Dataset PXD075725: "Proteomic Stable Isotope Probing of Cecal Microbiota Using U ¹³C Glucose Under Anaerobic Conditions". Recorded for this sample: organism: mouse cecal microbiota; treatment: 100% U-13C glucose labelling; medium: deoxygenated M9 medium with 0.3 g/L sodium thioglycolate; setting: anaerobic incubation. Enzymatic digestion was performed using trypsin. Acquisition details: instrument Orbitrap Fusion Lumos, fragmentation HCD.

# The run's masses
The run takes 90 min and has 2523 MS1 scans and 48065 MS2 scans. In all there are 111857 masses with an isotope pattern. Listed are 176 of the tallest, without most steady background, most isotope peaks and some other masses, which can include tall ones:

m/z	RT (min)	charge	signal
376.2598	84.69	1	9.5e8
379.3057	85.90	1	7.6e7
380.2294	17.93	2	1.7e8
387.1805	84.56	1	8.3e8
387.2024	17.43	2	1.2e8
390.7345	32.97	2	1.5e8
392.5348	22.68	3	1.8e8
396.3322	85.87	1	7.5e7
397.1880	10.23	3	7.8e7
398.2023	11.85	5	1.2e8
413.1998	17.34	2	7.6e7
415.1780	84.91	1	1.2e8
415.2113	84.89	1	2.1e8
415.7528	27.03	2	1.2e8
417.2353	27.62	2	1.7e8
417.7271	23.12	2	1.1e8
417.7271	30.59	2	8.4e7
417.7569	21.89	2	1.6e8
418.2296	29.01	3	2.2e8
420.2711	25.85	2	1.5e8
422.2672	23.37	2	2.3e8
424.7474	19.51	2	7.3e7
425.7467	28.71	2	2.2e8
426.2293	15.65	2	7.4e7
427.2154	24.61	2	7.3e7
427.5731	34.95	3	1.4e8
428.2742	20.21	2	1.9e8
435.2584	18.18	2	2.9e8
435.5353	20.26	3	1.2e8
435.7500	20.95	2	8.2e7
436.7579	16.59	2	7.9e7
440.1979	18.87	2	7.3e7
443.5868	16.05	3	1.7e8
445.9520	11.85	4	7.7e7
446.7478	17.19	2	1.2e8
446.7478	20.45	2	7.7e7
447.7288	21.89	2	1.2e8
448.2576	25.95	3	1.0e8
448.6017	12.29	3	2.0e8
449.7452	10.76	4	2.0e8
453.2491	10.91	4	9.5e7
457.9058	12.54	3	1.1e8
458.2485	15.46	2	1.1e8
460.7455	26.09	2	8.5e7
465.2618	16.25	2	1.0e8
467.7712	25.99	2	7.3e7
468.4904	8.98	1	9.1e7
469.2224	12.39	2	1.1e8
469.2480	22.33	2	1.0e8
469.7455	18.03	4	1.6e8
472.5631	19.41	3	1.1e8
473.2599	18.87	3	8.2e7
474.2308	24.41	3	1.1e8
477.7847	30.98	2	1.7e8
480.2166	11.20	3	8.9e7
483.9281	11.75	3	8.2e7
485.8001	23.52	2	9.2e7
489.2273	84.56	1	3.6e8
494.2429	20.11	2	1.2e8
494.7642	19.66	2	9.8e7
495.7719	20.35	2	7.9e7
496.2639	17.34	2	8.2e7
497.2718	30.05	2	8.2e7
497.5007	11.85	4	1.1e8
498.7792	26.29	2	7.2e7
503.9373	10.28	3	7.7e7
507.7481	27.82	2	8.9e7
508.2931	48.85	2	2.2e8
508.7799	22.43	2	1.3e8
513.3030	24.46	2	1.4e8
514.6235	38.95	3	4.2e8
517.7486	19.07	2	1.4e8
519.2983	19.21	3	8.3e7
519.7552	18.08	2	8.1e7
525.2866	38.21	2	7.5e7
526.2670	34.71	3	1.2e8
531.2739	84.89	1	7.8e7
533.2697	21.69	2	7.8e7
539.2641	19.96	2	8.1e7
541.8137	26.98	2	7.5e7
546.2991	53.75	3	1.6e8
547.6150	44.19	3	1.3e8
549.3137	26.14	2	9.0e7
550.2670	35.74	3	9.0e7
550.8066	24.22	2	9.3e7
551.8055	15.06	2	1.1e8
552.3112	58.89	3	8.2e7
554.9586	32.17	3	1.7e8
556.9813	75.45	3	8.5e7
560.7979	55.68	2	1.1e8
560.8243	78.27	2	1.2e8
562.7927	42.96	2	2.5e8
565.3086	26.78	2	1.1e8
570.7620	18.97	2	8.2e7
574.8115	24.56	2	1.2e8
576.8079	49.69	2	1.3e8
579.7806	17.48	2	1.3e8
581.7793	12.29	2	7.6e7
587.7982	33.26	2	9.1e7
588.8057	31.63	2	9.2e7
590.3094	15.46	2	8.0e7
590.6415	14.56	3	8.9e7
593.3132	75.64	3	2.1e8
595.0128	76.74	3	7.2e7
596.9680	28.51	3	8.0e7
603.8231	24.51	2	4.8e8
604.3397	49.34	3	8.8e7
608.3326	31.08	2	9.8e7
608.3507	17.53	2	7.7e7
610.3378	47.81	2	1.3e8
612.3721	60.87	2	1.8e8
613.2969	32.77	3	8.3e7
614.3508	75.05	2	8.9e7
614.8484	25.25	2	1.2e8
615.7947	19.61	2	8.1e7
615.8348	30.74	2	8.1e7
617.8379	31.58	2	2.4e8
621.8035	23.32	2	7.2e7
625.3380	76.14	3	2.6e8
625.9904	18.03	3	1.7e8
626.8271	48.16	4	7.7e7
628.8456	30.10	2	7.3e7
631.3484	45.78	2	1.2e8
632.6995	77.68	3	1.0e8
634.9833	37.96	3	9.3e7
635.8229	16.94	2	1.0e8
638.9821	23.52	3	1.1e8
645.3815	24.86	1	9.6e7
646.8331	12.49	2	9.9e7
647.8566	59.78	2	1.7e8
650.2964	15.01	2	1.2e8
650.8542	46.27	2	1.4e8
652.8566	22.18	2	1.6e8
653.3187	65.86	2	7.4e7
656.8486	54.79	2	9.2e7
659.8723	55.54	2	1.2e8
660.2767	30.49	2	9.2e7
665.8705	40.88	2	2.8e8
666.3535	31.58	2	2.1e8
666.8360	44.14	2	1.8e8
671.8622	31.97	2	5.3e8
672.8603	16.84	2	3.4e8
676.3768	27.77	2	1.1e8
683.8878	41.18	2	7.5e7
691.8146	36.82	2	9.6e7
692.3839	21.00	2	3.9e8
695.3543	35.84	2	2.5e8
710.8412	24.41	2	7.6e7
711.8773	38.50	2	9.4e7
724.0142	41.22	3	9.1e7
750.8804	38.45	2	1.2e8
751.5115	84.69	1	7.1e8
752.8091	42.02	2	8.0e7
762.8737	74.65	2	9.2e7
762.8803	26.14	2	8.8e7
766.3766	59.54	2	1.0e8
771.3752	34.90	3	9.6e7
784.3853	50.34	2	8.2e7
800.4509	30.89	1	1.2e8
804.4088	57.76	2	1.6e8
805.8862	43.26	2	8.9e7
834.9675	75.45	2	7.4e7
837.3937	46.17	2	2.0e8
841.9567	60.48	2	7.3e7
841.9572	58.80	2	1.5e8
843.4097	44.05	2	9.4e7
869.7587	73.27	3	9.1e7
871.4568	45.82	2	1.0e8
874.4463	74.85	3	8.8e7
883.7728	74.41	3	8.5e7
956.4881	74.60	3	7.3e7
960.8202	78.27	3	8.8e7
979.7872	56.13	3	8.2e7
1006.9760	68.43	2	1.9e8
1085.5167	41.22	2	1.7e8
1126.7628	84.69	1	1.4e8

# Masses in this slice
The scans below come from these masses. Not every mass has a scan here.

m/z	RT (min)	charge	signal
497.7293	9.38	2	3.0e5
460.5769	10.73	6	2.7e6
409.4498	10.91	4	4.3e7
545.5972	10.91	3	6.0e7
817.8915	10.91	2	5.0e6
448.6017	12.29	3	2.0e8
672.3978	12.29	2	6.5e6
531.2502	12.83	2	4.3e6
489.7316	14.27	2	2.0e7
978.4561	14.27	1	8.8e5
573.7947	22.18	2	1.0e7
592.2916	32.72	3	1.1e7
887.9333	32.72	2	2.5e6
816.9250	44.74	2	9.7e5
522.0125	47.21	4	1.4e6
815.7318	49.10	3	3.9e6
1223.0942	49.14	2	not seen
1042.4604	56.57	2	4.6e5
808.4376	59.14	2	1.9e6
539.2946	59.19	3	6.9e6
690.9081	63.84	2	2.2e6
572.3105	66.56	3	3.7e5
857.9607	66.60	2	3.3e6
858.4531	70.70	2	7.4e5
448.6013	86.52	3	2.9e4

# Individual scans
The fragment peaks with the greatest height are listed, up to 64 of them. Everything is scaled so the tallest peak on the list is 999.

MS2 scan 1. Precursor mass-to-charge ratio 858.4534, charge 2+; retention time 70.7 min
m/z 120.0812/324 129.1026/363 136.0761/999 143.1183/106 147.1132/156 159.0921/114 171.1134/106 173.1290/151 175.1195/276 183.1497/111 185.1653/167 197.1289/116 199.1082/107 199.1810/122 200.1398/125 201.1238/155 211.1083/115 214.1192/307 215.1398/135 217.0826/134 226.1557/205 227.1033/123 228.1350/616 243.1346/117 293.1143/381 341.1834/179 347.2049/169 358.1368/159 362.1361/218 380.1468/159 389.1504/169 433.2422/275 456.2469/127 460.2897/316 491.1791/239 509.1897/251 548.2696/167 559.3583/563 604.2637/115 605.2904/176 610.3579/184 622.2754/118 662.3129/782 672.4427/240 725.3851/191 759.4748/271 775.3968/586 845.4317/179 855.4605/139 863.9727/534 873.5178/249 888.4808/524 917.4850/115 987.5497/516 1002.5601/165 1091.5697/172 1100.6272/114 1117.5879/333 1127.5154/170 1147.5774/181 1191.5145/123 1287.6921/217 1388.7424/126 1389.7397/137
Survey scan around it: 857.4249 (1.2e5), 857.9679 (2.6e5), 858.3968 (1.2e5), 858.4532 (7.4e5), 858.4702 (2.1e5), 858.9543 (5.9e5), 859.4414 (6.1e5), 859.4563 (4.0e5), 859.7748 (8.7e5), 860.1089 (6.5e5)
Marked peaks:
y1+ +K 147.11
y4+ +GTQ 433.24
y5+ +N(deam) 548.27
y6+ +G 605.29
y7+ +G 662.31
y8+ +L 775.40
y9+ +I 888.48
y10+ +V 987.55
y11+ +I 1100.63
b2+ +LN 228.14
b4+ +LD 456.25
y1-H2O+ 129.10
b2-NH3+ 211.11
a2+ 200.14
int LDC(cam) 389.15
Leading candidate: LNLDC(cam)IVILGGN(deam)GTQK (confident, 98%)

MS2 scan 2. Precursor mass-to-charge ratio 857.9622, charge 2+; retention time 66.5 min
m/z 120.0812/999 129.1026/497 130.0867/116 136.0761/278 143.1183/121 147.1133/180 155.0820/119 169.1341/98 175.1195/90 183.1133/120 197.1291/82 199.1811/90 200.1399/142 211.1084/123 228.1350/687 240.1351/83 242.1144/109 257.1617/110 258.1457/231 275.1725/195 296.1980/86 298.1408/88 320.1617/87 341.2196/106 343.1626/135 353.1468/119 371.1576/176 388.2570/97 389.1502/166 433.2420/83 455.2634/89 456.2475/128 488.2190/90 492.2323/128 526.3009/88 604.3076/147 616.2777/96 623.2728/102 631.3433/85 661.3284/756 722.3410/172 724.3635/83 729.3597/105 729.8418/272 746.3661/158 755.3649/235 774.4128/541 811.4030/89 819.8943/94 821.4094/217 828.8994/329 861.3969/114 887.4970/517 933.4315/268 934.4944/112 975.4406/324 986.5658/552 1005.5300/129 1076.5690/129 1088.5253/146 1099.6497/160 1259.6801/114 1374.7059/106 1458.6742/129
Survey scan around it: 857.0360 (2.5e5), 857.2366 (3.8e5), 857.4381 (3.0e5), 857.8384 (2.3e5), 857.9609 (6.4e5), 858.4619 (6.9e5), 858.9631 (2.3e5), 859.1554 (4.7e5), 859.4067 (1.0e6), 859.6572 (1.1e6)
Relative to scan 1, the neutral mass is about 0.98 Da lighter. Shared peaks include scan 1's b2+, b4+, y1+ and y4+. Moved by the same mass: that scan's y6+ to 604.31, y7+ to 661.33, y8+ to 774.41, y9+ to 887.50, y10+ to 986.57.
Marked peaks:
y1+ +K 147.11
y2+ +Q 275.17
y4+ +GT 433.24
y6+ +GN 604.31
y7+ +G 661.33
y8+ +L 774.41
y9+ +I 887.50
y10+ +V 986.57
y11+ +I 1099.65
y12+ +C(cam) 1259.68
y13+ +D 1374.71
b2+ +LN 228.14
b3+ +L 341.22
b4+ +D 456.25
b5+ +C(cam) 616.28
b6+ +I 729.36
y1-H2O+ 129.10
y1-NH3+ 130.09
y2-H2O+ 257.16
y2-NH3+ 258.15
b2-NH3+ 211.11
b7-NH3+ 811.40
a2+ 200.14
int NLD 343.16
int LDC(cam) 389.15
int DC(cam)IV 488.22
Leading candidate: LNLDC(cam)IVILGGNGTQK (confident, 99%)

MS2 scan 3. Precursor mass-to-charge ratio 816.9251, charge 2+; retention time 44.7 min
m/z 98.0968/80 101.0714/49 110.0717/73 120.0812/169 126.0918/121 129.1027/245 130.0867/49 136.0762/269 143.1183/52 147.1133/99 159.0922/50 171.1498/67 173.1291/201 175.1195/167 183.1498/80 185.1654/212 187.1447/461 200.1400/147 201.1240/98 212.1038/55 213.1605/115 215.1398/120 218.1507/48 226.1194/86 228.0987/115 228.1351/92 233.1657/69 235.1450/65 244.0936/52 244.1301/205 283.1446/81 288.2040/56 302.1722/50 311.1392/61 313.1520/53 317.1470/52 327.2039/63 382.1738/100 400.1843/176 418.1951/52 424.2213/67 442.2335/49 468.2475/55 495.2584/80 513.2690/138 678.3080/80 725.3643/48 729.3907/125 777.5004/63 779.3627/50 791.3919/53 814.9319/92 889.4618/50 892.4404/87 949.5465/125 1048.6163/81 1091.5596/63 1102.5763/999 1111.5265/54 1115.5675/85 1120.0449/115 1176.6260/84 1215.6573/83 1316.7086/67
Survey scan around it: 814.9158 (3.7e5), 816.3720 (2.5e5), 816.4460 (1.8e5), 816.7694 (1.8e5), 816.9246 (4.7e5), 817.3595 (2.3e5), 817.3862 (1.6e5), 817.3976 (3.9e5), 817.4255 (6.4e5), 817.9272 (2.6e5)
Marked peaks:
y1+ +R 175.12
y6+ 678.31
y7+ +I 791.39
y8+ +T 892.44
y10+ +PL 1102.58
y11+ +L 1215.66
y12+ +T 1316.71
b4+ 317.15
b5+ +T 418.20
b3-H2O+ 228.10
b5-H2O+ 400.18
b6-H2O+ 513.27
int AAT-H2O 226.12
int AAT 244.13
int TIS 302.17
Leading candidate: SSAATLPLTISSAEER (fairly confident, 90%)

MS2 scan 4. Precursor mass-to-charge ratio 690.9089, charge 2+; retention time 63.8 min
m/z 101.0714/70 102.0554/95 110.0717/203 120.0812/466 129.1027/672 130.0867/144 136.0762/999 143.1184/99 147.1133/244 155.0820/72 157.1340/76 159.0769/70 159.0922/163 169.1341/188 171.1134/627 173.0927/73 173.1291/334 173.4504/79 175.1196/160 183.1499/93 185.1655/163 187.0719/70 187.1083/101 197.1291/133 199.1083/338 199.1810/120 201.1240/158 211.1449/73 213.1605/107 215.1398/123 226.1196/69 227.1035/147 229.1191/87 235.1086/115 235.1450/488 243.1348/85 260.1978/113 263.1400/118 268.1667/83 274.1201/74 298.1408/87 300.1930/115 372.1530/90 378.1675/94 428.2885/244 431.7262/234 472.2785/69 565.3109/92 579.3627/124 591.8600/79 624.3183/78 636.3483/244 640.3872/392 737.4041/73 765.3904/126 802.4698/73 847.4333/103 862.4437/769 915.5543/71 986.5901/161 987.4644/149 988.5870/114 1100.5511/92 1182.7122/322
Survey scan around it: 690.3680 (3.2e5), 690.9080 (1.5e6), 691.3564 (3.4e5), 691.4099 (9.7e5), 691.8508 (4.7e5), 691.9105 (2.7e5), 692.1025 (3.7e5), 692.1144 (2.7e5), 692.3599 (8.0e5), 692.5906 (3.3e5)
Marked peaks:
y1+ +K 147.11
y7+ 802.47
y8+ +I 915.55
y9+ +A 986.59
y11+ +PV 1182.71
y11++ 591.86
y12++ +P 640.39
b2+ +TP 199.11
y1-H2O+ 129.10
y1-NH3+ 130.09
a2+ 171.11
a3+ 268.17
imm Q 101.07
imm E 102.06
Leading candidate: TPPVAIQLLEATK (confident, 99%)

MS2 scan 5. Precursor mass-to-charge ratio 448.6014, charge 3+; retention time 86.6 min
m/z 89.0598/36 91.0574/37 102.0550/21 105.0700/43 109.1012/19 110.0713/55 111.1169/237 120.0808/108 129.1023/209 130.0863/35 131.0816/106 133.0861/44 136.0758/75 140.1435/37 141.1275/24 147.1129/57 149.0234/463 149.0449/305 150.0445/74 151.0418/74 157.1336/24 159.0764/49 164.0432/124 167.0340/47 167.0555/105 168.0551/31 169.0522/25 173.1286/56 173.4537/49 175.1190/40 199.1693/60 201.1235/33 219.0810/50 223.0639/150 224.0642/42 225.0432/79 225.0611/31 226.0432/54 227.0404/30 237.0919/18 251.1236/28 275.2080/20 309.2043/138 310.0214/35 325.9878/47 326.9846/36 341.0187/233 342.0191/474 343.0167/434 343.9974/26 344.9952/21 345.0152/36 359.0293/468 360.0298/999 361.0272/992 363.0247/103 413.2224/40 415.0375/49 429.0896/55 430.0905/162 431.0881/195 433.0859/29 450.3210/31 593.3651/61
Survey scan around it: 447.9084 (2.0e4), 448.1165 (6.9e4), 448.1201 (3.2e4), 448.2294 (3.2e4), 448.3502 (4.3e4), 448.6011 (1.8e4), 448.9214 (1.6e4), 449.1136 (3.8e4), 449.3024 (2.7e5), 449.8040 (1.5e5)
Marked peaks:
y1+ +K 147.11
y2+ +K 275.21
y11++ 593.37
b2+ +SA 159.08
y1-H2O+ 129.10
y1-NH3+ 130.09
a2+ 131.08
imm E 102.06
Leading candidate: SAAEADKLAIVKK (fairly confident, 90%)

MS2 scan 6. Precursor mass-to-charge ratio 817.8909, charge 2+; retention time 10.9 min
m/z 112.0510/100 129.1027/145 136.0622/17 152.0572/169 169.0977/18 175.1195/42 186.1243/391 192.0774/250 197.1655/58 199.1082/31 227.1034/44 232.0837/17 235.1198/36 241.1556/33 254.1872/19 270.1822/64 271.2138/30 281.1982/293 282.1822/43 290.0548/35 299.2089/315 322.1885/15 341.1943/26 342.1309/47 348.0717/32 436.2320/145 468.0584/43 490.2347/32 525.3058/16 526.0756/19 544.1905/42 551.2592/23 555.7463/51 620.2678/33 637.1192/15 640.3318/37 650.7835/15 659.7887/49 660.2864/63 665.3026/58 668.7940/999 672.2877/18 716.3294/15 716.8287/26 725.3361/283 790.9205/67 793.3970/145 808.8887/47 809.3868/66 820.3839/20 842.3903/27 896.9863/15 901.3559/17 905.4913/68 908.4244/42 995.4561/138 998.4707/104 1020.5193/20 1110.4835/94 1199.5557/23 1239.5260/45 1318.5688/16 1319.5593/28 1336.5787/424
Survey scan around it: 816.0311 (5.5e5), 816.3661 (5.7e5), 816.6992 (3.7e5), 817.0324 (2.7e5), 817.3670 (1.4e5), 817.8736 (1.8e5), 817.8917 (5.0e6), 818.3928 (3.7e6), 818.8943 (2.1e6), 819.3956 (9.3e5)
Marked peaks:
y1+ +R 175.12
y2+ +F 322.19
y3+ +N 436.23
y4+ +D 551.26
y5+ +N 665.30
y6+ +K 793.40
y7+ +D 908.42
y8+ +S 995.46
y9+ +D 1110.48
y9++ 555.75
y10+ +E 1239.53
y10++ 620.27
y11+ +P 1336.58
y11++ 668.79
y12++ +L 725.34
b2+ +GK 186.12
b3+ +L 299.21
b5+ +PE 525.31
b6+ +D 640.33
b8+ +SD 842.39
b11+ +KND 1199.56
y11-H2O+ 1318.57
y11-NH3+ 1319.56
y11-H2O++ 659.79
y11-NH3++ 660.29
y12-H2O++ 716.33
y12-NH3++ 716.83
b2-NH3+ 169.10
b3-H2O+ 281.20
b3-NH3+ 282.18
a3+ 271.21
precursor-H2O++ 808.89
precursor-NH3++ 809.39
int PE-CO 199.11
int PE 227.10
int PED 342.13
int PEDSD 544.19
int PEDSDK 672.29
Leading candidate: GKLPEDSDKNDNFR (confident, 99%)

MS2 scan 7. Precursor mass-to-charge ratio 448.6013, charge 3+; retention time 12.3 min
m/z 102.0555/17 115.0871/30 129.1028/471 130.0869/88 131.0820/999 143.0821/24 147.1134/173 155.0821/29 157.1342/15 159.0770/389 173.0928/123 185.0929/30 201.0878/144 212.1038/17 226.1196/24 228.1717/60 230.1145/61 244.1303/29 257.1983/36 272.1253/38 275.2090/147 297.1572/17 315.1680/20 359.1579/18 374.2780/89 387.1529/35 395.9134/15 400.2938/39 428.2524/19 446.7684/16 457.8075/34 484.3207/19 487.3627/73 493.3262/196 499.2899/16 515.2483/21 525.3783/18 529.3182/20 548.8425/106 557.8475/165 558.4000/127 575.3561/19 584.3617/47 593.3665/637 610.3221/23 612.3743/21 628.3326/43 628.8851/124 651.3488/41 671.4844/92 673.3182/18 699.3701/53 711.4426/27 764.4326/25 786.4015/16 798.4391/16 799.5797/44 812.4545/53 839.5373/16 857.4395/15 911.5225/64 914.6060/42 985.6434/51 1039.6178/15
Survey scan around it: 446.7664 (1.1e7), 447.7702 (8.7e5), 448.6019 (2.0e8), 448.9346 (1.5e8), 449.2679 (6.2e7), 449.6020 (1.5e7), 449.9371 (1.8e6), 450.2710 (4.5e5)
Same precursor as scan 5, but 74 min earlier. The peaks in common include scan 5's b2+, y1+, y2+ and y11++.
Marked peaks:
y1+ +K 147.11
y2+ +K 275.21
y3+ +V 374.28
y4+ +I 487.36
y5+ +A 558.40
y6+ +L 671.48
y7+ +K 799.58
y7++ 400.29
y8+ +D 914.61
y8++ 457.81
y9+ +A 985.64
y9++ 493.33
y10++ +E 557.85
y11++ +A 593.37
y11+++ 395.91
y12++ +A 628.89
b2+ +SA 159.08
b3+ +A 230.11
b4+ +E 359.16
b7+ +ADK 673.32
b8+ +L 786.40
b9+ +A 857.44
y1-H2O+ 129.10
y1-NH3+ 130.09
y2-H2O+ 257.20
y9-H2O++ 484.32
y10-H2O++ 548.84
y11-H2O++ 584.36
b3-H2O+ 212.10
a2+ 131.08
int AA-CO 115.09
int AA 143.08
int AE-CO 173.09
int AE 201.09
int VK 228.17
int DK 244.13
int AAE 272.13
int ADK 315.17
int AEAD 387.15
int ADKL 428.25
imm E 102.06
Leading candidate: SAAEADKLAIVKK (confident, 99%)

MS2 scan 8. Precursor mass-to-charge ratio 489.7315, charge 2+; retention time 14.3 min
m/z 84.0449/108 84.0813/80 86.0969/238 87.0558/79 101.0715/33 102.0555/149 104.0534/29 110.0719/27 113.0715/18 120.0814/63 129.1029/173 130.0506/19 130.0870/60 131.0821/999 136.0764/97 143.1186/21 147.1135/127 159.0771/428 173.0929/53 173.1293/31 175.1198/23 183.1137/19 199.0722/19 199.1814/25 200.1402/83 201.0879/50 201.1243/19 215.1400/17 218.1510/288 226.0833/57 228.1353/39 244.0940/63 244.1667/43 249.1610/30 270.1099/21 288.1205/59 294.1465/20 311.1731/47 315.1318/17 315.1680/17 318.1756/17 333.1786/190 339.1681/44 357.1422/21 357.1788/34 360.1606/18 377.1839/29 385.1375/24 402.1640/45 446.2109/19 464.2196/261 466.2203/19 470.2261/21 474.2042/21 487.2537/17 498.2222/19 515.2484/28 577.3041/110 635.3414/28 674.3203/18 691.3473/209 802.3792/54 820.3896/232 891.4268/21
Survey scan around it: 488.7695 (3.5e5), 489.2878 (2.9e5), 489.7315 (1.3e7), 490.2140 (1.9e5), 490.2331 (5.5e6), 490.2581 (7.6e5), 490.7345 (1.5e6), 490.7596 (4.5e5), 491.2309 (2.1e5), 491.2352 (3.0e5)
Marked peaks:
y1+ +K 147.11
y2+ +A 218.15
y3+ +D 333.18
y4+ +M 464.22
y5+ +I 577.30
y6+ +N 691.35
y7+ +E 820.39
y8+ +A 891.43
b2+ +SA 159.08
b3+ +E 288.12
b4+ +N 402.16
b5+ +I 515.25
y1-H2O+ 129.10
y1-NH3+ 130.09
y2-H2O+ 200.14
y2-NH3+ 201.12
y3-H2O+ 315.17
y4-H2O+ 446.21
y6-NH3+ 674.32
y7-H2O+ 802.38
b3-H2O+ 270.11
b4-NH3+ 385.14
b5-NH3+ 498.22
a2+ 131.08
a5+ 487.25
int AE-CO 173.09
int AE 201.09
int EN-H2O 226.08
int NI 228.14
int EN 244.09
int AEN 315.13
int ENI-H2O 339.17
int ENI 357.18
int IMD 360.16
int NIMD 474.20
imm E-H2O 84.04
imm K-NH3 84.08
imm L/I 86.10
imm N 87.06
imm E 102.06
imm M 104.05
Leading candidate: SAENIMDAK (confident, 99%)

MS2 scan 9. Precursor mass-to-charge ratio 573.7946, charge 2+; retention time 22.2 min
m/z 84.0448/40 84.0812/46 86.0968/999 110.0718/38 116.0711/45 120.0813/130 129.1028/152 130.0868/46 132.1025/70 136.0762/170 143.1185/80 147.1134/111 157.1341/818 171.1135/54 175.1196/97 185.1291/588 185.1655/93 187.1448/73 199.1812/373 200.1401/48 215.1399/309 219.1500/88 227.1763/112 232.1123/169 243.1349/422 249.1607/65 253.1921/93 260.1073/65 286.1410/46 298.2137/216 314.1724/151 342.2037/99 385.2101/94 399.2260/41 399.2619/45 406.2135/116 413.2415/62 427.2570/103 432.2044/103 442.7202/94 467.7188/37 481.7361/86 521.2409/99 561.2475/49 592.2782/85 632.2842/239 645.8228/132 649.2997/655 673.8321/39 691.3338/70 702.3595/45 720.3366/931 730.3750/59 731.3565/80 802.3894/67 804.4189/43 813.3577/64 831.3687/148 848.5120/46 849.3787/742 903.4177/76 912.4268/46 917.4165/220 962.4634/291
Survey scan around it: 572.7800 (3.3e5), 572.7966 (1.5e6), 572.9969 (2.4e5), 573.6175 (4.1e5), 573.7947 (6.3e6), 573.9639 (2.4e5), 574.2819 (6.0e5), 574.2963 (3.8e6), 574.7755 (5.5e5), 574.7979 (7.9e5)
Marked peaks:
y1+ +K 147.11
y3+ +C(cam)V 406.21
y4+ +D 521.24
y5+ +A 592.28
y6+ +G 649.30
y7+ +A 720.34
y8+ +E 849.38
y9+ +I 962.46
y9++ 481.74
b2+ +AL 185.13
b3+ +I 298.21
b4+ +E 427.26
y1-H2O+ 129.10
y1-NH3+ 130.09
y8-H2O+ 831.37
a2+ 157.13
a4+ 399.26
int LI-CO 199.18
int IE-CO 215.14
int LI 227.18
int C(cam)V-CO 232.11
int IE 243.13
int C(cam)V 260.11
int IEA 314.17
imm E-H2O 84.04
imm K-NH3 84.08
imm L/I 86.10
Leading candidate: ALIEAGADC(cam)VK (confident, 99%)

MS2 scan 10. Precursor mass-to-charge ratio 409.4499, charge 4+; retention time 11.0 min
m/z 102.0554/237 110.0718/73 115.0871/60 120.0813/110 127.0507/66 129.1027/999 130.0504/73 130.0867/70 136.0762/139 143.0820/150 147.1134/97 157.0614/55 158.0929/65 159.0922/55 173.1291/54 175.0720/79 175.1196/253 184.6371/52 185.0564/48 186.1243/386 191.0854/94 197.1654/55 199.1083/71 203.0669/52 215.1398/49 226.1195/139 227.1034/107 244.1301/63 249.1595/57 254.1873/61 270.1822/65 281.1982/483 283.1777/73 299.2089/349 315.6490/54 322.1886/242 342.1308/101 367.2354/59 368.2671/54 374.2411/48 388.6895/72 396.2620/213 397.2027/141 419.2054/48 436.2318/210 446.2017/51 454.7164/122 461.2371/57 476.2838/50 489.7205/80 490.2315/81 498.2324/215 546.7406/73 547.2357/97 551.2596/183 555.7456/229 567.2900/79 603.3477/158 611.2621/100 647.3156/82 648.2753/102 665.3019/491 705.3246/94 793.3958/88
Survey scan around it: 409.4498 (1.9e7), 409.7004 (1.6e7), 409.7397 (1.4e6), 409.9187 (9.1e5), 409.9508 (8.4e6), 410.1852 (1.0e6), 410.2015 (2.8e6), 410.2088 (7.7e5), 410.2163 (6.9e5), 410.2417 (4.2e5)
Same neutral mass as scan 6, at another charge and at about the same time. Shared peaks include scan 6's b3+, y1+, y2+, y3+, y4+, y5+, y6+ and y9++.
Marked peaks:
y1+ +R 175.12
y2+ +F 322.19
y3+ +N 436.23
y4+ +D 551.26
y5+ +N 665.30
y6+ +K 793.40
y6++ 397.20
y7++ +D 454.72
y8++ +S 498.23
y9++ +D 555.75
y11+++ +PE 446.20
b2+ +GK 186.12
b3+ +L 299.21
b4+ +P 396.26
y1-NH3+ 158.09
y3-NH3+ 419.21
y5-NH3+ 648.28
y6-NH3++ 388.69
y8-NH3++ 489.72
y9-H2O++ 546.74
y9-NH3++ 547.24
y10-H2O++ 611.26
b3-H2O+ 281.20
a4+ 368.27
int DS-CO 175.07
int DS-H2O 185.06
int PE-CO 199.11
int DS 203.07
int PE 227.10
int DK 244.13
int PED 342.13
imm E 102.06
imm F 120.08
Leading candidate: GKLPEDSDKNDNFR (confident, 99%)

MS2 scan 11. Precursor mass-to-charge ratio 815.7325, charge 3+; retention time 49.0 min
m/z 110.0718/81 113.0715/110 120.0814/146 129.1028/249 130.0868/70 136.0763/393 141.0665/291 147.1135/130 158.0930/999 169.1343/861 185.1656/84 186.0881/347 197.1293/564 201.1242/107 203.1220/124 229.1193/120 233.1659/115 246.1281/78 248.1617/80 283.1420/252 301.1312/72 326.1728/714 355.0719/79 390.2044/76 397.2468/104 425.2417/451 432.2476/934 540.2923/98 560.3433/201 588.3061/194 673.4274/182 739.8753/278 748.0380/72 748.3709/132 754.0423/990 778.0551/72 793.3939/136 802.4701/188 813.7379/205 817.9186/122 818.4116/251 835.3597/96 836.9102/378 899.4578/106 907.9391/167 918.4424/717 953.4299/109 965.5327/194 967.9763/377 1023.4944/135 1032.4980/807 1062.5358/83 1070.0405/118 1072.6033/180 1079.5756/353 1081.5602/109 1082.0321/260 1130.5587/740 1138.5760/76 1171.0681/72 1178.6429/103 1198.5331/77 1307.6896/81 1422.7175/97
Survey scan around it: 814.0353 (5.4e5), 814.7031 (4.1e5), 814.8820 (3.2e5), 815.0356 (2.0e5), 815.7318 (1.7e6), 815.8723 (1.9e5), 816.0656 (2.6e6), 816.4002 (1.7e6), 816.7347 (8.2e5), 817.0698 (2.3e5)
Marked peaks:
y1+ +K 147.11
y2+ +T 248.16
y4+ +PS 432.25
y5+ +K 560.34
y6+ +L 673.43
y7+ +E 802.47
y8+ +Y 965.53
y9+ +N 1079.58
y9++ 540.29
y10+ +V 1178.64
y11+ +E 1307.69
y12+ +D 1422.72
y13++ +Y 793.39
y14++ +S 836.91
y15++ +Y 918.44
y16++ +V 967.98
y17++ +E 1032.50
y18++ +V 1082.03
y19++ +P 1130.56
y19+++ 754.04
b2+ +NA 186.09
b3+ +P 283.14
y1-H2O+ 129.10
y1-NH3+ 130.09
a2+ 158.09
int PV-CO 169.13
int PV 197.13
int VE-CO 201.12
int VE 229.12
int PVE 326.17
int PVEV 425.24
int PVEVY 588.31
imm Y 136.08
Leading candidate: NAPVEVYSYDEVNYELKPSTK (confident, 99%)

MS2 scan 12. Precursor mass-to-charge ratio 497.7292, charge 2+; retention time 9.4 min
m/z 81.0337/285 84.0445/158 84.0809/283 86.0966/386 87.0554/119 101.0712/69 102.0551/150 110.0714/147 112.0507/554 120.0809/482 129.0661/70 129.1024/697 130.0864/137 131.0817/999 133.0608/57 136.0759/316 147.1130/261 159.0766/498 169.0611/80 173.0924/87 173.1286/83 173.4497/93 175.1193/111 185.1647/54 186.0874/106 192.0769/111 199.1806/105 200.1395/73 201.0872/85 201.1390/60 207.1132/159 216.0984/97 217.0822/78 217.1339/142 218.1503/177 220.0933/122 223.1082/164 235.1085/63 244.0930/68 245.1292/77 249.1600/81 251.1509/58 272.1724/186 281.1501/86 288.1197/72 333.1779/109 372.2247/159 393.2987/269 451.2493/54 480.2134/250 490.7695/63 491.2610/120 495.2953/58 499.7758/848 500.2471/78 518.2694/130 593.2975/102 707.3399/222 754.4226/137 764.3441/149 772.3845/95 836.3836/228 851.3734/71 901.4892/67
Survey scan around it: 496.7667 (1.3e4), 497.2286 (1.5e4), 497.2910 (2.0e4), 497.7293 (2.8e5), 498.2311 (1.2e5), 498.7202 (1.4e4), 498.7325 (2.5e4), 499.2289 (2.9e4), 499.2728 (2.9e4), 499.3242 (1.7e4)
Compared with scan 8, the neutral mass is about 16.00 Da heavier. Recurring here: that scan's b2+, b3+, y1+, y2+ and y3+. Moved by the same mass: scan 8's y4+ to 480.21, y5+ to 593.30, y6+ to 707.34, y7+ to 836.38.
Marked peaks:
y1+ +K 147.11
y2+ +A 218.15
y3+ +D 333.18
y4+ +M(ox) 480.21
y5+ +I 593.30
y6+ +N 707.34
y7+ +E 836.38
b2+ +SA 159.08
b3+ +E 288.12
y1-H2O+ 129.10
y1-NH3+ 130.09
y2-H2O+ 200.14
y7-CH4SO+ 772.38
a2+ 131.08
imm E-H2O 84.04
imm K-NH3 84.08
imm L/I 86.10
imm N 87.06
imm E 102.06
Leading candidate: SAENIM(ox)DAK (confident, 99%)

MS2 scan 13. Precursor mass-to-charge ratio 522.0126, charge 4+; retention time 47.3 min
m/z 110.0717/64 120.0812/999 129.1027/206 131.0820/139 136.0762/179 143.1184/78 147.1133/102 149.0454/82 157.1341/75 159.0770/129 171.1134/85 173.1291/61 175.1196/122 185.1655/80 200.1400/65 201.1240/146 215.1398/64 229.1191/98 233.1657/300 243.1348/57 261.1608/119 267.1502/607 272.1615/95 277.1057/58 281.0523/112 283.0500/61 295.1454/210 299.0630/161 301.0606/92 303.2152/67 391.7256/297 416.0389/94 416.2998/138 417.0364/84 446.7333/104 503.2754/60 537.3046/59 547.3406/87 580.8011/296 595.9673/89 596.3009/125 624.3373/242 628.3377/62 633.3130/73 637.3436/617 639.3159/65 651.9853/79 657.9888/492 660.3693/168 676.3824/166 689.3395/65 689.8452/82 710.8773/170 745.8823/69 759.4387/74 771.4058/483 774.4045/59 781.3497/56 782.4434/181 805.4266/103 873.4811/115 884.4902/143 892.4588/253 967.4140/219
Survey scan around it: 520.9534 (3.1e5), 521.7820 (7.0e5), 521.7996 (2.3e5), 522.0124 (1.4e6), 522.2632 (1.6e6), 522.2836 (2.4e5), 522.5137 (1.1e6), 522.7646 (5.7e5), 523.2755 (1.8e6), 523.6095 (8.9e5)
Marked peaks:
y1+ +R 175.12
y2+ +K 303.22
y3+ +L 416.30
y4+ +M 547.34
y5+ +E 676.38
y6+ +E 805.43
y7+ +S 892.46
y7++ 446.73
y8++ +I 503.28
y12++ 689.34
y13++ +I 745.88
y16+++ +TGH 595.97
y18+++ +GE 657.99
b2+ +IG 171.11
y3-NH3++ 200.14
a2+ 143.12
a3+ 272.16
imm H 110.07
y16+++ 13C 596.30
y12++ 13C 689.85
Leading candidate: IGETGHIDAADISEEMLKR (confident, 99%)

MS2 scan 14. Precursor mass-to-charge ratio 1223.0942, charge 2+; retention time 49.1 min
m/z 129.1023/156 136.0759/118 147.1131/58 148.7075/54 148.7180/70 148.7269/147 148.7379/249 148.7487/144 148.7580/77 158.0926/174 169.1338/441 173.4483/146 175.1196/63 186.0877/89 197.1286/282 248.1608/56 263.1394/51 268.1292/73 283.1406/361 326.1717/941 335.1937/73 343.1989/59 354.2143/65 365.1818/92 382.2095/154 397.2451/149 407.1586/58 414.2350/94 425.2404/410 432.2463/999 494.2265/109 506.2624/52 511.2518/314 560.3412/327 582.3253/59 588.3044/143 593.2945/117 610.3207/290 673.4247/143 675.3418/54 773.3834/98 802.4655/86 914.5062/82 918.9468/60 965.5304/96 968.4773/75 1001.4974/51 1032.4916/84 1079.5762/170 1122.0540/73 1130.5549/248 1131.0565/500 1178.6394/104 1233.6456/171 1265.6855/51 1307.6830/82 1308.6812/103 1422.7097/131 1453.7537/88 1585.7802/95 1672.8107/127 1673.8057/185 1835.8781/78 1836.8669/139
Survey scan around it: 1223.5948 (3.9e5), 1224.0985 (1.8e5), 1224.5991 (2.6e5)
The same neutral mass as scan 11, in a different charge state and at about the same time. Recurring here: scan 11's y7+, y8+, y9+, y10+, y11+, y12+, y17++ and y19++.
Marked peaks:
y1+ +K 147.11
y2+ +T 248.16
y3+ +S 335.19
y4+ +P 432.25
y5+ +K 560.34
y6+ +L 673.42
y7+ +E 802.47
y8+ +Y 965.53
y9+ +N 1079.58
y10+ +V 1178.64
y11+ +E 1307.68
y12+ +D 1422.71
y13+ +Y 1585.78
y14+ +S 1672.81
y15+ +Y 1835.88
y17++ +EV 1032.49
y19++ +PV 1130.55
b2+ +NA 186.09
b3+ +P 283.14
b4+ +V 382.21
b5+ +E 511.25
b6+ +V 610.32
b7+ +Y 773.38
y1-H2O+ 129.10
y4-H2O+ 414.24
b4-NH3+ 365.18
b5-NH3+ 494.23
b6-NH3+ 593.29
a2+ 158.09
a4+ 354.21
a6+ 582.33
int PV-CO 169.13
int PV 197.13
int VY 263.14
int PVE 326.17
int NYE 407.16
int PVEV 425.24
int PVEVY 588.30
imm Y 136.08
y19++ 13C 1131.06
y11+ 13C 1308.68
y14+ 13C 1673.81
y15+ 13C 1836.87
Leading candidate: NAPVEVYSYDEVNYELKPSTK (confident, 99%)

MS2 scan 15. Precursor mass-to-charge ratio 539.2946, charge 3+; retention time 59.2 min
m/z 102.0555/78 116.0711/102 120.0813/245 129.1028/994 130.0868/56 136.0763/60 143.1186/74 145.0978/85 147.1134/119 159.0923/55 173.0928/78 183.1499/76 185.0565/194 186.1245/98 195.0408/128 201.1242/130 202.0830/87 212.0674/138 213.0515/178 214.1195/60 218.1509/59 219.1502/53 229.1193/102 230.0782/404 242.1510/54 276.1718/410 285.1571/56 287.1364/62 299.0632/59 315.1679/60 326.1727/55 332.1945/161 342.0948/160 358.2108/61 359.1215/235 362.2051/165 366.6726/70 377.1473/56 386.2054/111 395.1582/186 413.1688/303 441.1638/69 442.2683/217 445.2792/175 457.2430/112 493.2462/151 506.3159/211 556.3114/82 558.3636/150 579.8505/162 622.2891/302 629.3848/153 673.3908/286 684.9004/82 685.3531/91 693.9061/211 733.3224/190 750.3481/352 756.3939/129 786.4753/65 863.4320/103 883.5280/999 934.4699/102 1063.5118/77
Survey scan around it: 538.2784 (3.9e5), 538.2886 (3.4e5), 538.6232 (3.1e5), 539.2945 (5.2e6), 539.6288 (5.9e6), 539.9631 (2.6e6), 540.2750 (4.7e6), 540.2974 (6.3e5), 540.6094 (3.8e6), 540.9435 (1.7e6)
Marked peaks:
y1+ +K 147.11
y2+ +A 218.15
y3+ +N 332.19
y4+ +I 445.28
y5+ +L 558.36
y6+ +D 673.39
y7+ +I 786.48
y8+ +P 883.53
y8++ 442.27
y9++ +K 506.32
y10++ +F 579.85
y11++ +V 629.38
y12++ +E 693.91
b2+ +DN 230.08
b3+ +E 359.12
y1-H2O+ 129.10
y1-NH3+ 130.09
y2-NH3+ 201.12
y3-NH3+ 315.17
y12-H2O++ 684.90
b2-H2O+ 212.07
b2-NH3+ 213.05
b3-NH3+ 342.09
b4-NH3+ 441.16
a2+ 202.08
int EV 229.12
int FK 276.17
int PID 326.17
imm E 102.06
imm F 120.08
Leading candidate: DNEVFKPIDLINAK (confident, 99%)

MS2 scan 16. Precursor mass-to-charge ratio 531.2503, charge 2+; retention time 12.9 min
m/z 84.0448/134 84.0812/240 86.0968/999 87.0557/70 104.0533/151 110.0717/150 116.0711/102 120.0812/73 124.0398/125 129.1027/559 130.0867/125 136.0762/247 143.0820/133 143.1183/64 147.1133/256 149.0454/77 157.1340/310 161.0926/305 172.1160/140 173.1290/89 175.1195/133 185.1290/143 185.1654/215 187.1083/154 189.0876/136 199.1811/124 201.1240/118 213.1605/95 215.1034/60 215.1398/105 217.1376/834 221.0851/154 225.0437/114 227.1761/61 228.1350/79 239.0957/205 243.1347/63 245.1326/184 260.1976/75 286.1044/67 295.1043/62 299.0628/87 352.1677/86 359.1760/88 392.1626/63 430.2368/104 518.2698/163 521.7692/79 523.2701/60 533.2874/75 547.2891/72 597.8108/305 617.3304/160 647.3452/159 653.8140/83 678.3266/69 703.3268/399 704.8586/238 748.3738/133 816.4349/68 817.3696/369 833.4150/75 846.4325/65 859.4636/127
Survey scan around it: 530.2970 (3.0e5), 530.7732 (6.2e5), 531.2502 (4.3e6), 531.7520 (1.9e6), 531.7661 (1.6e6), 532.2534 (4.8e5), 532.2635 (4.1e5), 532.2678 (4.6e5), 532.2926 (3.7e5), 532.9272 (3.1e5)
Marked peaks:
y1+ +K 147.11
y7+ 703.33
y7++ 352.17
y8+ +N 817.37
b2+ +MI 245.13
b3+ +N 359.18
y1-H2O+ 129.10
y1-NH3+ 130.09
y2-NH3+ 201.12
a2+ 217.14
imm K-NH3 84.08
imm L/I 86.10
imm N 87.06
imm M 104.05
Leading candidate: MINPDDASAK (fairly confident, 90%)

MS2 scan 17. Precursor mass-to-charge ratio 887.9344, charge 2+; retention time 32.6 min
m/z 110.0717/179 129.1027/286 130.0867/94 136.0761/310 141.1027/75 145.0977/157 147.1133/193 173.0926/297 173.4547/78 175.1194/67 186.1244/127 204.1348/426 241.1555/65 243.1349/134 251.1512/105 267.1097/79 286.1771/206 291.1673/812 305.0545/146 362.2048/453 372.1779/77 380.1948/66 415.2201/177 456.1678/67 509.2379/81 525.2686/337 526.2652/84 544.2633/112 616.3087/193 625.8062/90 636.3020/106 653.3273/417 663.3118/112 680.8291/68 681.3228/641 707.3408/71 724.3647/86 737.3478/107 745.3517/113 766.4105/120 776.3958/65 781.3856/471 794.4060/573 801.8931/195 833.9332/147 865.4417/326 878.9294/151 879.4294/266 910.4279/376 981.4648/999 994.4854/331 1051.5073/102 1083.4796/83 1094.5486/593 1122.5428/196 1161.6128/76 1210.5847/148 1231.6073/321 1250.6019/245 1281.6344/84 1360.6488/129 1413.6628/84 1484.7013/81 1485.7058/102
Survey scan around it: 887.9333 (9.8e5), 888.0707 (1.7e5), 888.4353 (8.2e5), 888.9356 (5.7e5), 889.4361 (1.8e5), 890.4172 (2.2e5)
Marked peaks:
y1+ +K 147.11
y2+ +G 204.13
y3+ +S 291.17
y4+ +A 362.20
y5+ +Y 525.27
y6+ +Q 653.33
y7+ +A 724.36
y8+ +G 781.39
y9+ +E 910.43
y10+ +A 981.46
y11+ +L 1094.55
y12+ +H 1231.61
y12++ 616.31
y13+ +E 1360.65
y13++ 680.83
y14++ +E 745.35
y15++ +L 801.89
b2+ +TA 173.09
b3+ +L 286.18
b4+ +E 415.22
b5+ +E 544.26
b6+ +H 681.32
b7+ +L 794.41
b8+ +A 865.44
b9+ +E 994.49
b10+ +G 1051.51
b11+ +A 1122.54
b12+ +Q 1250.60
b12++ 625.81
b13+ +Y 1413.66
b13++ 707.34
b14+ +A 1484.70
y1-H2O+ 129.10
y1-NH3+ 130.09
y2-H2O+ 186.12
y6-NH3+ 636.30
b6-H2O+ 663.31
b7-H2O+ 776.40
a2+ 145.10
a7+ 766.41
precursor-H2O++ 878.93
precursor-NH3++ 879.43
int LE 243.13
int HL 251.15
int EH 267.11
int LEE 372.18
int EHL 380.19
int LEEH 509.24
imm H 110.07
imm Y 136.08
b14+ 13C 1485.71
Leading candidate: TALEEHLAEGAQYASGK (confident, 99%)

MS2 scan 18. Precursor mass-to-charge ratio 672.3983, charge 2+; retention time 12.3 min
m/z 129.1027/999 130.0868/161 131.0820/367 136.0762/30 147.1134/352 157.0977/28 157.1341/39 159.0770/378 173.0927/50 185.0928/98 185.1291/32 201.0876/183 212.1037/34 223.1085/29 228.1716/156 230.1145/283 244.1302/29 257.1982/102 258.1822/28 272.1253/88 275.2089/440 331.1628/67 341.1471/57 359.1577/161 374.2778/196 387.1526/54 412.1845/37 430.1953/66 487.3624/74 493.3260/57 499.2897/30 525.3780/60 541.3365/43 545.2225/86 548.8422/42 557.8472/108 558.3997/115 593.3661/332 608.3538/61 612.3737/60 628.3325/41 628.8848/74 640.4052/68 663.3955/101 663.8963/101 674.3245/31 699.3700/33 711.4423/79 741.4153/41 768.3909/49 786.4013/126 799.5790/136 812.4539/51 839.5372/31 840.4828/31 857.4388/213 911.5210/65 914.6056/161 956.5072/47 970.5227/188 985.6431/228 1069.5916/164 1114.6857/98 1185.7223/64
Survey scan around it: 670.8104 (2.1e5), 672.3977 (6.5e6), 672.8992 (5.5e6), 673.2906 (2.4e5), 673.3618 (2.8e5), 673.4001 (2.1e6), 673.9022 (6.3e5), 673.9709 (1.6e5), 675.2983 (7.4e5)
Same neutral mass as scan 7, in a different charge state and at about the same time. Shared peaks include scan 7's y5+, y7+, y8+, y9+, y9++, y10++, y11++ and y12++.
Marked peaks:
y1+ +K 147.11
y2+ +K 275.21
y3+ +V 374.28
y4+ +I 487.36
y5+ +A 558.40
y7+ +KL 799.58
y8+ +D 914.61
y9+ +A 985.64
y9++ 493.33
y10+ +E 1114.69
y10++ 557.85
y11+ +A 1185.72
y11++ 593.37
y12++ +A 628.88
b2+ +SA 159.08
b3+ +A 230.11
b4+ +E 359.16
b5+ +A 430.20
b6+ +D 545.22
b8+ +KL 786.40
b9+ +A 857.44
b10+ +I 970.52
b11+ +V 1069.59
y1-H2O+ 129.10
y1-NH3+ 130.09
y2-H2O+ 257.20
y2-NH3+ 258.18
y10-H2O++ 548.84
b3-H2O+ 212.10
b4-H2O+ 341.15
b5-H2O+ 412.18
b8-H2O+ 768.39
a2+ 131.08
a4+ 331.16
precursor-H2O++ 663.40
int LA-CO 157.13
int AE-CO 173.09
int LA 185.13
int AE 201.09
int VK 228.17
int DK 244.13
int AAE 272.13
int AEAD 387.15
precursor-H2O++ 13C 663.90
Leading candidate: SAAEADKLAIVKK (confident, 99%)

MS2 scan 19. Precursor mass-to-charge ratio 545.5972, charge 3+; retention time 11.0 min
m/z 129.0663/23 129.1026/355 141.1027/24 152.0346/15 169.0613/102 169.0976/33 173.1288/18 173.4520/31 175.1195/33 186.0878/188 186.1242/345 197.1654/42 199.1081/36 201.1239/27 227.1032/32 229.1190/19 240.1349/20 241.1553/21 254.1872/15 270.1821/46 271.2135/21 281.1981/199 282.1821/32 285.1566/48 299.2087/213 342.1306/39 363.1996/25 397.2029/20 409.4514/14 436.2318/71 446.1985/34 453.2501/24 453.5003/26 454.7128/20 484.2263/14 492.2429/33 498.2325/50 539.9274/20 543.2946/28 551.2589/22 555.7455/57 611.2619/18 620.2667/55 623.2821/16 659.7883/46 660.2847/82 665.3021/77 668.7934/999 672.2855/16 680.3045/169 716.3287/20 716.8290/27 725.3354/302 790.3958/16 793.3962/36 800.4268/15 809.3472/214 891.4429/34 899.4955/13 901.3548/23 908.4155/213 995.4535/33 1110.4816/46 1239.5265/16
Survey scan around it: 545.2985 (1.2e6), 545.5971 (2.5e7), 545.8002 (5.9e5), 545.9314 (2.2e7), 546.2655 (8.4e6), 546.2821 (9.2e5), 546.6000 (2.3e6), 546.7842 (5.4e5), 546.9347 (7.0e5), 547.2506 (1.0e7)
Same neutral mass as scan 10, in a different charge state and at about the same time. Recurring here: scan 10's y3+, y4+, y5+, y6+, y6++, y7++, y8++ and y9++.
Marked peaks:
y1+ +R 175.12
y3+ +NF 436.23
y4+ +D 551.26
y5+ +N 665.30
y6+ +K 793.40
y6++ 397.20
y7+ +D 908.42
y7++ 454.71
y8+ +S 995.45
y8++ 498.23
y9+ +D 1110.48
y9++ 555.75
y10+ +E 1239.53
y10++ 620.27
y11++ +P 668.79
y12++ +L 725.34
b2+ +GK 186.12
b3+ +L 299.21
y7-NH3++ 446.20
y10-H2O++ 611.26
y11-H2O++ 659.79
y11-NH3++ 660.28
y12-H2O++ 716.33
y12-NH3++ 716.83
b2-NH3+ 169.10
b3-H2O+ 281.20
b3-NH3+ 282.18
b3-H2O++ 141.10
a3+ 271.21
precursor-NH3+++ 539.93
int PE-CO 199.11
int PE 227.10
int PED 342.13
int PEDSDK 672.29
Leading candidate: GKLPEDSDKNDNFR (confident, 99%)

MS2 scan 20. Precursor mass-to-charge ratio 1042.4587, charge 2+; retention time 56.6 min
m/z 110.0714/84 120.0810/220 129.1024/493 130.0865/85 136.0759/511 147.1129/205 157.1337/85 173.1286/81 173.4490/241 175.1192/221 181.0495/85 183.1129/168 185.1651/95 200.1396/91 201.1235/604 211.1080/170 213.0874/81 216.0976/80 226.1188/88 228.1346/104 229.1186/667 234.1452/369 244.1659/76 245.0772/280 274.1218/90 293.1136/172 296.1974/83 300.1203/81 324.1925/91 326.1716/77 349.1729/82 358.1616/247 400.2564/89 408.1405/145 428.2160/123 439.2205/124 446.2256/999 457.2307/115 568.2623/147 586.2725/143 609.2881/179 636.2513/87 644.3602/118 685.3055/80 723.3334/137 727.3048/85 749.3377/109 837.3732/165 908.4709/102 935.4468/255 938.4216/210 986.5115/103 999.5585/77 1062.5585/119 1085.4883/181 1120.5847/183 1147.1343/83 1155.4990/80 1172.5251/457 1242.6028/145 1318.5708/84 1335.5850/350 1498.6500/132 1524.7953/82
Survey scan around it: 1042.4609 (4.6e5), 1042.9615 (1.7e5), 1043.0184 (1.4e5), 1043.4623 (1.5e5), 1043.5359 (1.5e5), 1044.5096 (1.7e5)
Marked peaks:
y1+ +K 147.11
y2+ +S 234.15
y3+ +D 349.17
y4+ +P 446.23
y5+ +Y 609.29
y6+ +N 723.33
y7+ +N 837.37
y8+ +T 938.42
y9+ +F 1085.49
y10+ +S 1172.53
y11+ +Y 1335.59
y12+ +Y 1498.65
b2+ +EV 229.12
b4+ +ID 457.23
b5+ +E 586.27
b6+ +Y 749.34
y1-H2O+ 129.10
y1-NH3+ 130.09
y4-H2O+ 428.22
y10-NH3+ 1155.50
y11-NH3+ 1318.57
b2-H2O+ 211.11
b3-H2O+ 324.19
b4-H2O+ 439.22
b5-H2O+ 568.26
a2+ 201.12
int PD 213.09
int TN 216.10
int DE 245.08
int EY 293.11
int PDS 300.12
int IDE 358.16
int DEY 408.14
imm F 120.08
imm Y 136.08
Leading candidate: EVIDEYYSFTNNYPDSK (confident, 99%)

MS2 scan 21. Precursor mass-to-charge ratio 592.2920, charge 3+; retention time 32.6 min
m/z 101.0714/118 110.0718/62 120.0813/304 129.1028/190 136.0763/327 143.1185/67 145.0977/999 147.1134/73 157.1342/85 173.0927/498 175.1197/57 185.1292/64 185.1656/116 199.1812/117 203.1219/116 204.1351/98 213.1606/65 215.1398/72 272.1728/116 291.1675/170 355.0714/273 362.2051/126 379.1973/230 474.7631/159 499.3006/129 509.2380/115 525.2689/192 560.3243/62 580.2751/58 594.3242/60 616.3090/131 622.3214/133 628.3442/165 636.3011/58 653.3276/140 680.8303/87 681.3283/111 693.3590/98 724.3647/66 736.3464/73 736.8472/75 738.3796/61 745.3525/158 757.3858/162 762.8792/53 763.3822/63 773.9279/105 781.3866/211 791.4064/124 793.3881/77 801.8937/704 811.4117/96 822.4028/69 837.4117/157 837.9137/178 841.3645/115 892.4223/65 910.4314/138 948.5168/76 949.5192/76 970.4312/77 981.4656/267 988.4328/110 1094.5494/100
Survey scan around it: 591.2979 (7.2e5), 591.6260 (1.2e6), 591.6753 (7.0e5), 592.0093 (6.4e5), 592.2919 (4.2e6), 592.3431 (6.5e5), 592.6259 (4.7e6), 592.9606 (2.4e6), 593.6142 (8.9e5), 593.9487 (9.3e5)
The same neutral mass as scan 17, at another charge and at about the same time. The peaks in common include that scan's y8+, y9+, y10+, y11+, y12++, y13++, y14++ and y15++.
Marked peaks:
y1+ +K 147.11
y2+ +G 204.14
y3+ +S 291.17
y4+ +A 362.21
y5+ +Y 525.27
y6+ +Q 653.33
y7+ +A 724.36
y8+ +G 781.39
y9+ +E 910.43
y10+ +A 981.47
y11+ +L 1094.55
y12++ +H 616.31
y13++ +E 680.83
y14++ +E 745.35
y15++ +L 801.89
y16++ +A 837.41
b2+ +TA 173.09
b6+ 681.33
y1-H2O+ 129.10
y6-NH3+ 636.30
y8-H2O+ 763.38
y9-H2O+ 892.42
y14-H2O++ 736.35
y15-NH3++ 793.39
a2+ 145.10
int AL-CO 157.13
int AL 185.13
int LEEH 509.24
imm Q 101.07
imm H 110.07
imm Y 136.08
y14-H2O++ 13C 736.85
y16++ 13C 837.91
Leading candidate: TALEEHLAEGAQYASGK (confident, 99%)

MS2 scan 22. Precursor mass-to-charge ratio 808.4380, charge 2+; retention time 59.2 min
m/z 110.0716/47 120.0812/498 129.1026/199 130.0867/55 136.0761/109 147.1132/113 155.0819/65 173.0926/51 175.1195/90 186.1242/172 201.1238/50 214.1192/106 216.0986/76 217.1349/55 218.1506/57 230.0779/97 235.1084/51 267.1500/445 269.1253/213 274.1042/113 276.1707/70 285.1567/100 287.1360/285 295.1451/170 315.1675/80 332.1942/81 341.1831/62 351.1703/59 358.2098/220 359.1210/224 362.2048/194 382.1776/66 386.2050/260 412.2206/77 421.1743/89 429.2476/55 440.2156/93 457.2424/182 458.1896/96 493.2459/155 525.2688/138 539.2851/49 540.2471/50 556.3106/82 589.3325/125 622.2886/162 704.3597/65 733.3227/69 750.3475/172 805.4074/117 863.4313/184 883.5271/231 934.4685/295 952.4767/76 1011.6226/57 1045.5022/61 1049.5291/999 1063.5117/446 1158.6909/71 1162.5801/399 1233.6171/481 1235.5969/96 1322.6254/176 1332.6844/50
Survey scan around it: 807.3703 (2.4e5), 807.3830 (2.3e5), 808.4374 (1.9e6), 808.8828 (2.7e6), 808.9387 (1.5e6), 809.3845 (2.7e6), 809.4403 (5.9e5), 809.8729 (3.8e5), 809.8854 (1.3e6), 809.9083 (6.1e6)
The same neutral mass as scan 15, at another charge and at about the same time. Shared peaks include that scan's b2+, b3+, y1+, y2+, y3+ and y8+.
Marked peaks:
y1+ +K 147.11
y2+ +A 218.15
y3+ +N 332.19
y8+ 883.53
y9+ +K 1011.62
y10+ +F 1158.69
b2+ +DN 230.08
b3+ +E 359.12
b4+ +V 458.19
y1-H2O+ 129.10
y1-NH3+ 130.09
y2-NH3+ 201.12
y3-NH3+ 315.17
imm F 120.08
Leading candidate: DNEVFKPIDLINAK (confident, 99%)

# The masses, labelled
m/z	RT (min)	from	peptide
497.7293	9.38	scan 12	SAENIM(ox)DAK
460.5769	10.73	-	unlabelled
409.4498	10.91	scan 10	GKLPEDSDKNDNFR
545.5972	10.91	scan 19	GKLPEDSDKNDNFR
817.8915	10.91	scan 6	GKLPEDSDKNDNFR
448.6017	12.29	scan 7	SAAEADKLAIVKK
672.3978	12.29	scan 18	SAAEADKLAIVKK
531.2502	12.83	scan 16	MINPDDASAK
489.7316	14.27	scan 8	SAENIMDAK
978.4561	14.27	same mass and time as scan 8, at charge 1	SAENIMDAK
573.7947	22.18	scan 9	ALIEAGADC(cam)VK
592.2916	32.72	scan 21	TALEEHLAEGAQYASGK
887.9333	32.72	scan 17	TALEEHLAEGAQYASGK
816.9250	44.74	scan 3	SSAATLPLTISSAEER
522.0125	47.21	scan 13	IGETGHIDAADISEEMLKR
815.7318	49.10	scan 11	NAPVEVYSYDEVNYELKPSTK
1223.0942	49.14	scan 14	NAPVEVYSYDEVNYELKPSTK
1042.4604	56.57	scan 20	EVIDEYYSFTNNYPDSK
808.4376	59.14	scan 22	DNEVFKPIDLINAK
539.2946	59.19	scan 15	DNEVFKPIDLINAK
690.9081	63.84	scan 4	TPPVAIQLLEATK
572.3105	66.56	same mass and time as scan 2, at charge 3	LNLDC(cam)IVILGGNGTQK
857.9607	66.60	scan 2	LNLDC(cam)IVILGGNGTQK
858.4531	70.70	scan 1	LNLDC(cam)IVILGGN(deam)GTQK
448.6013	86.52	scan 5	SAAEADKLAIVKK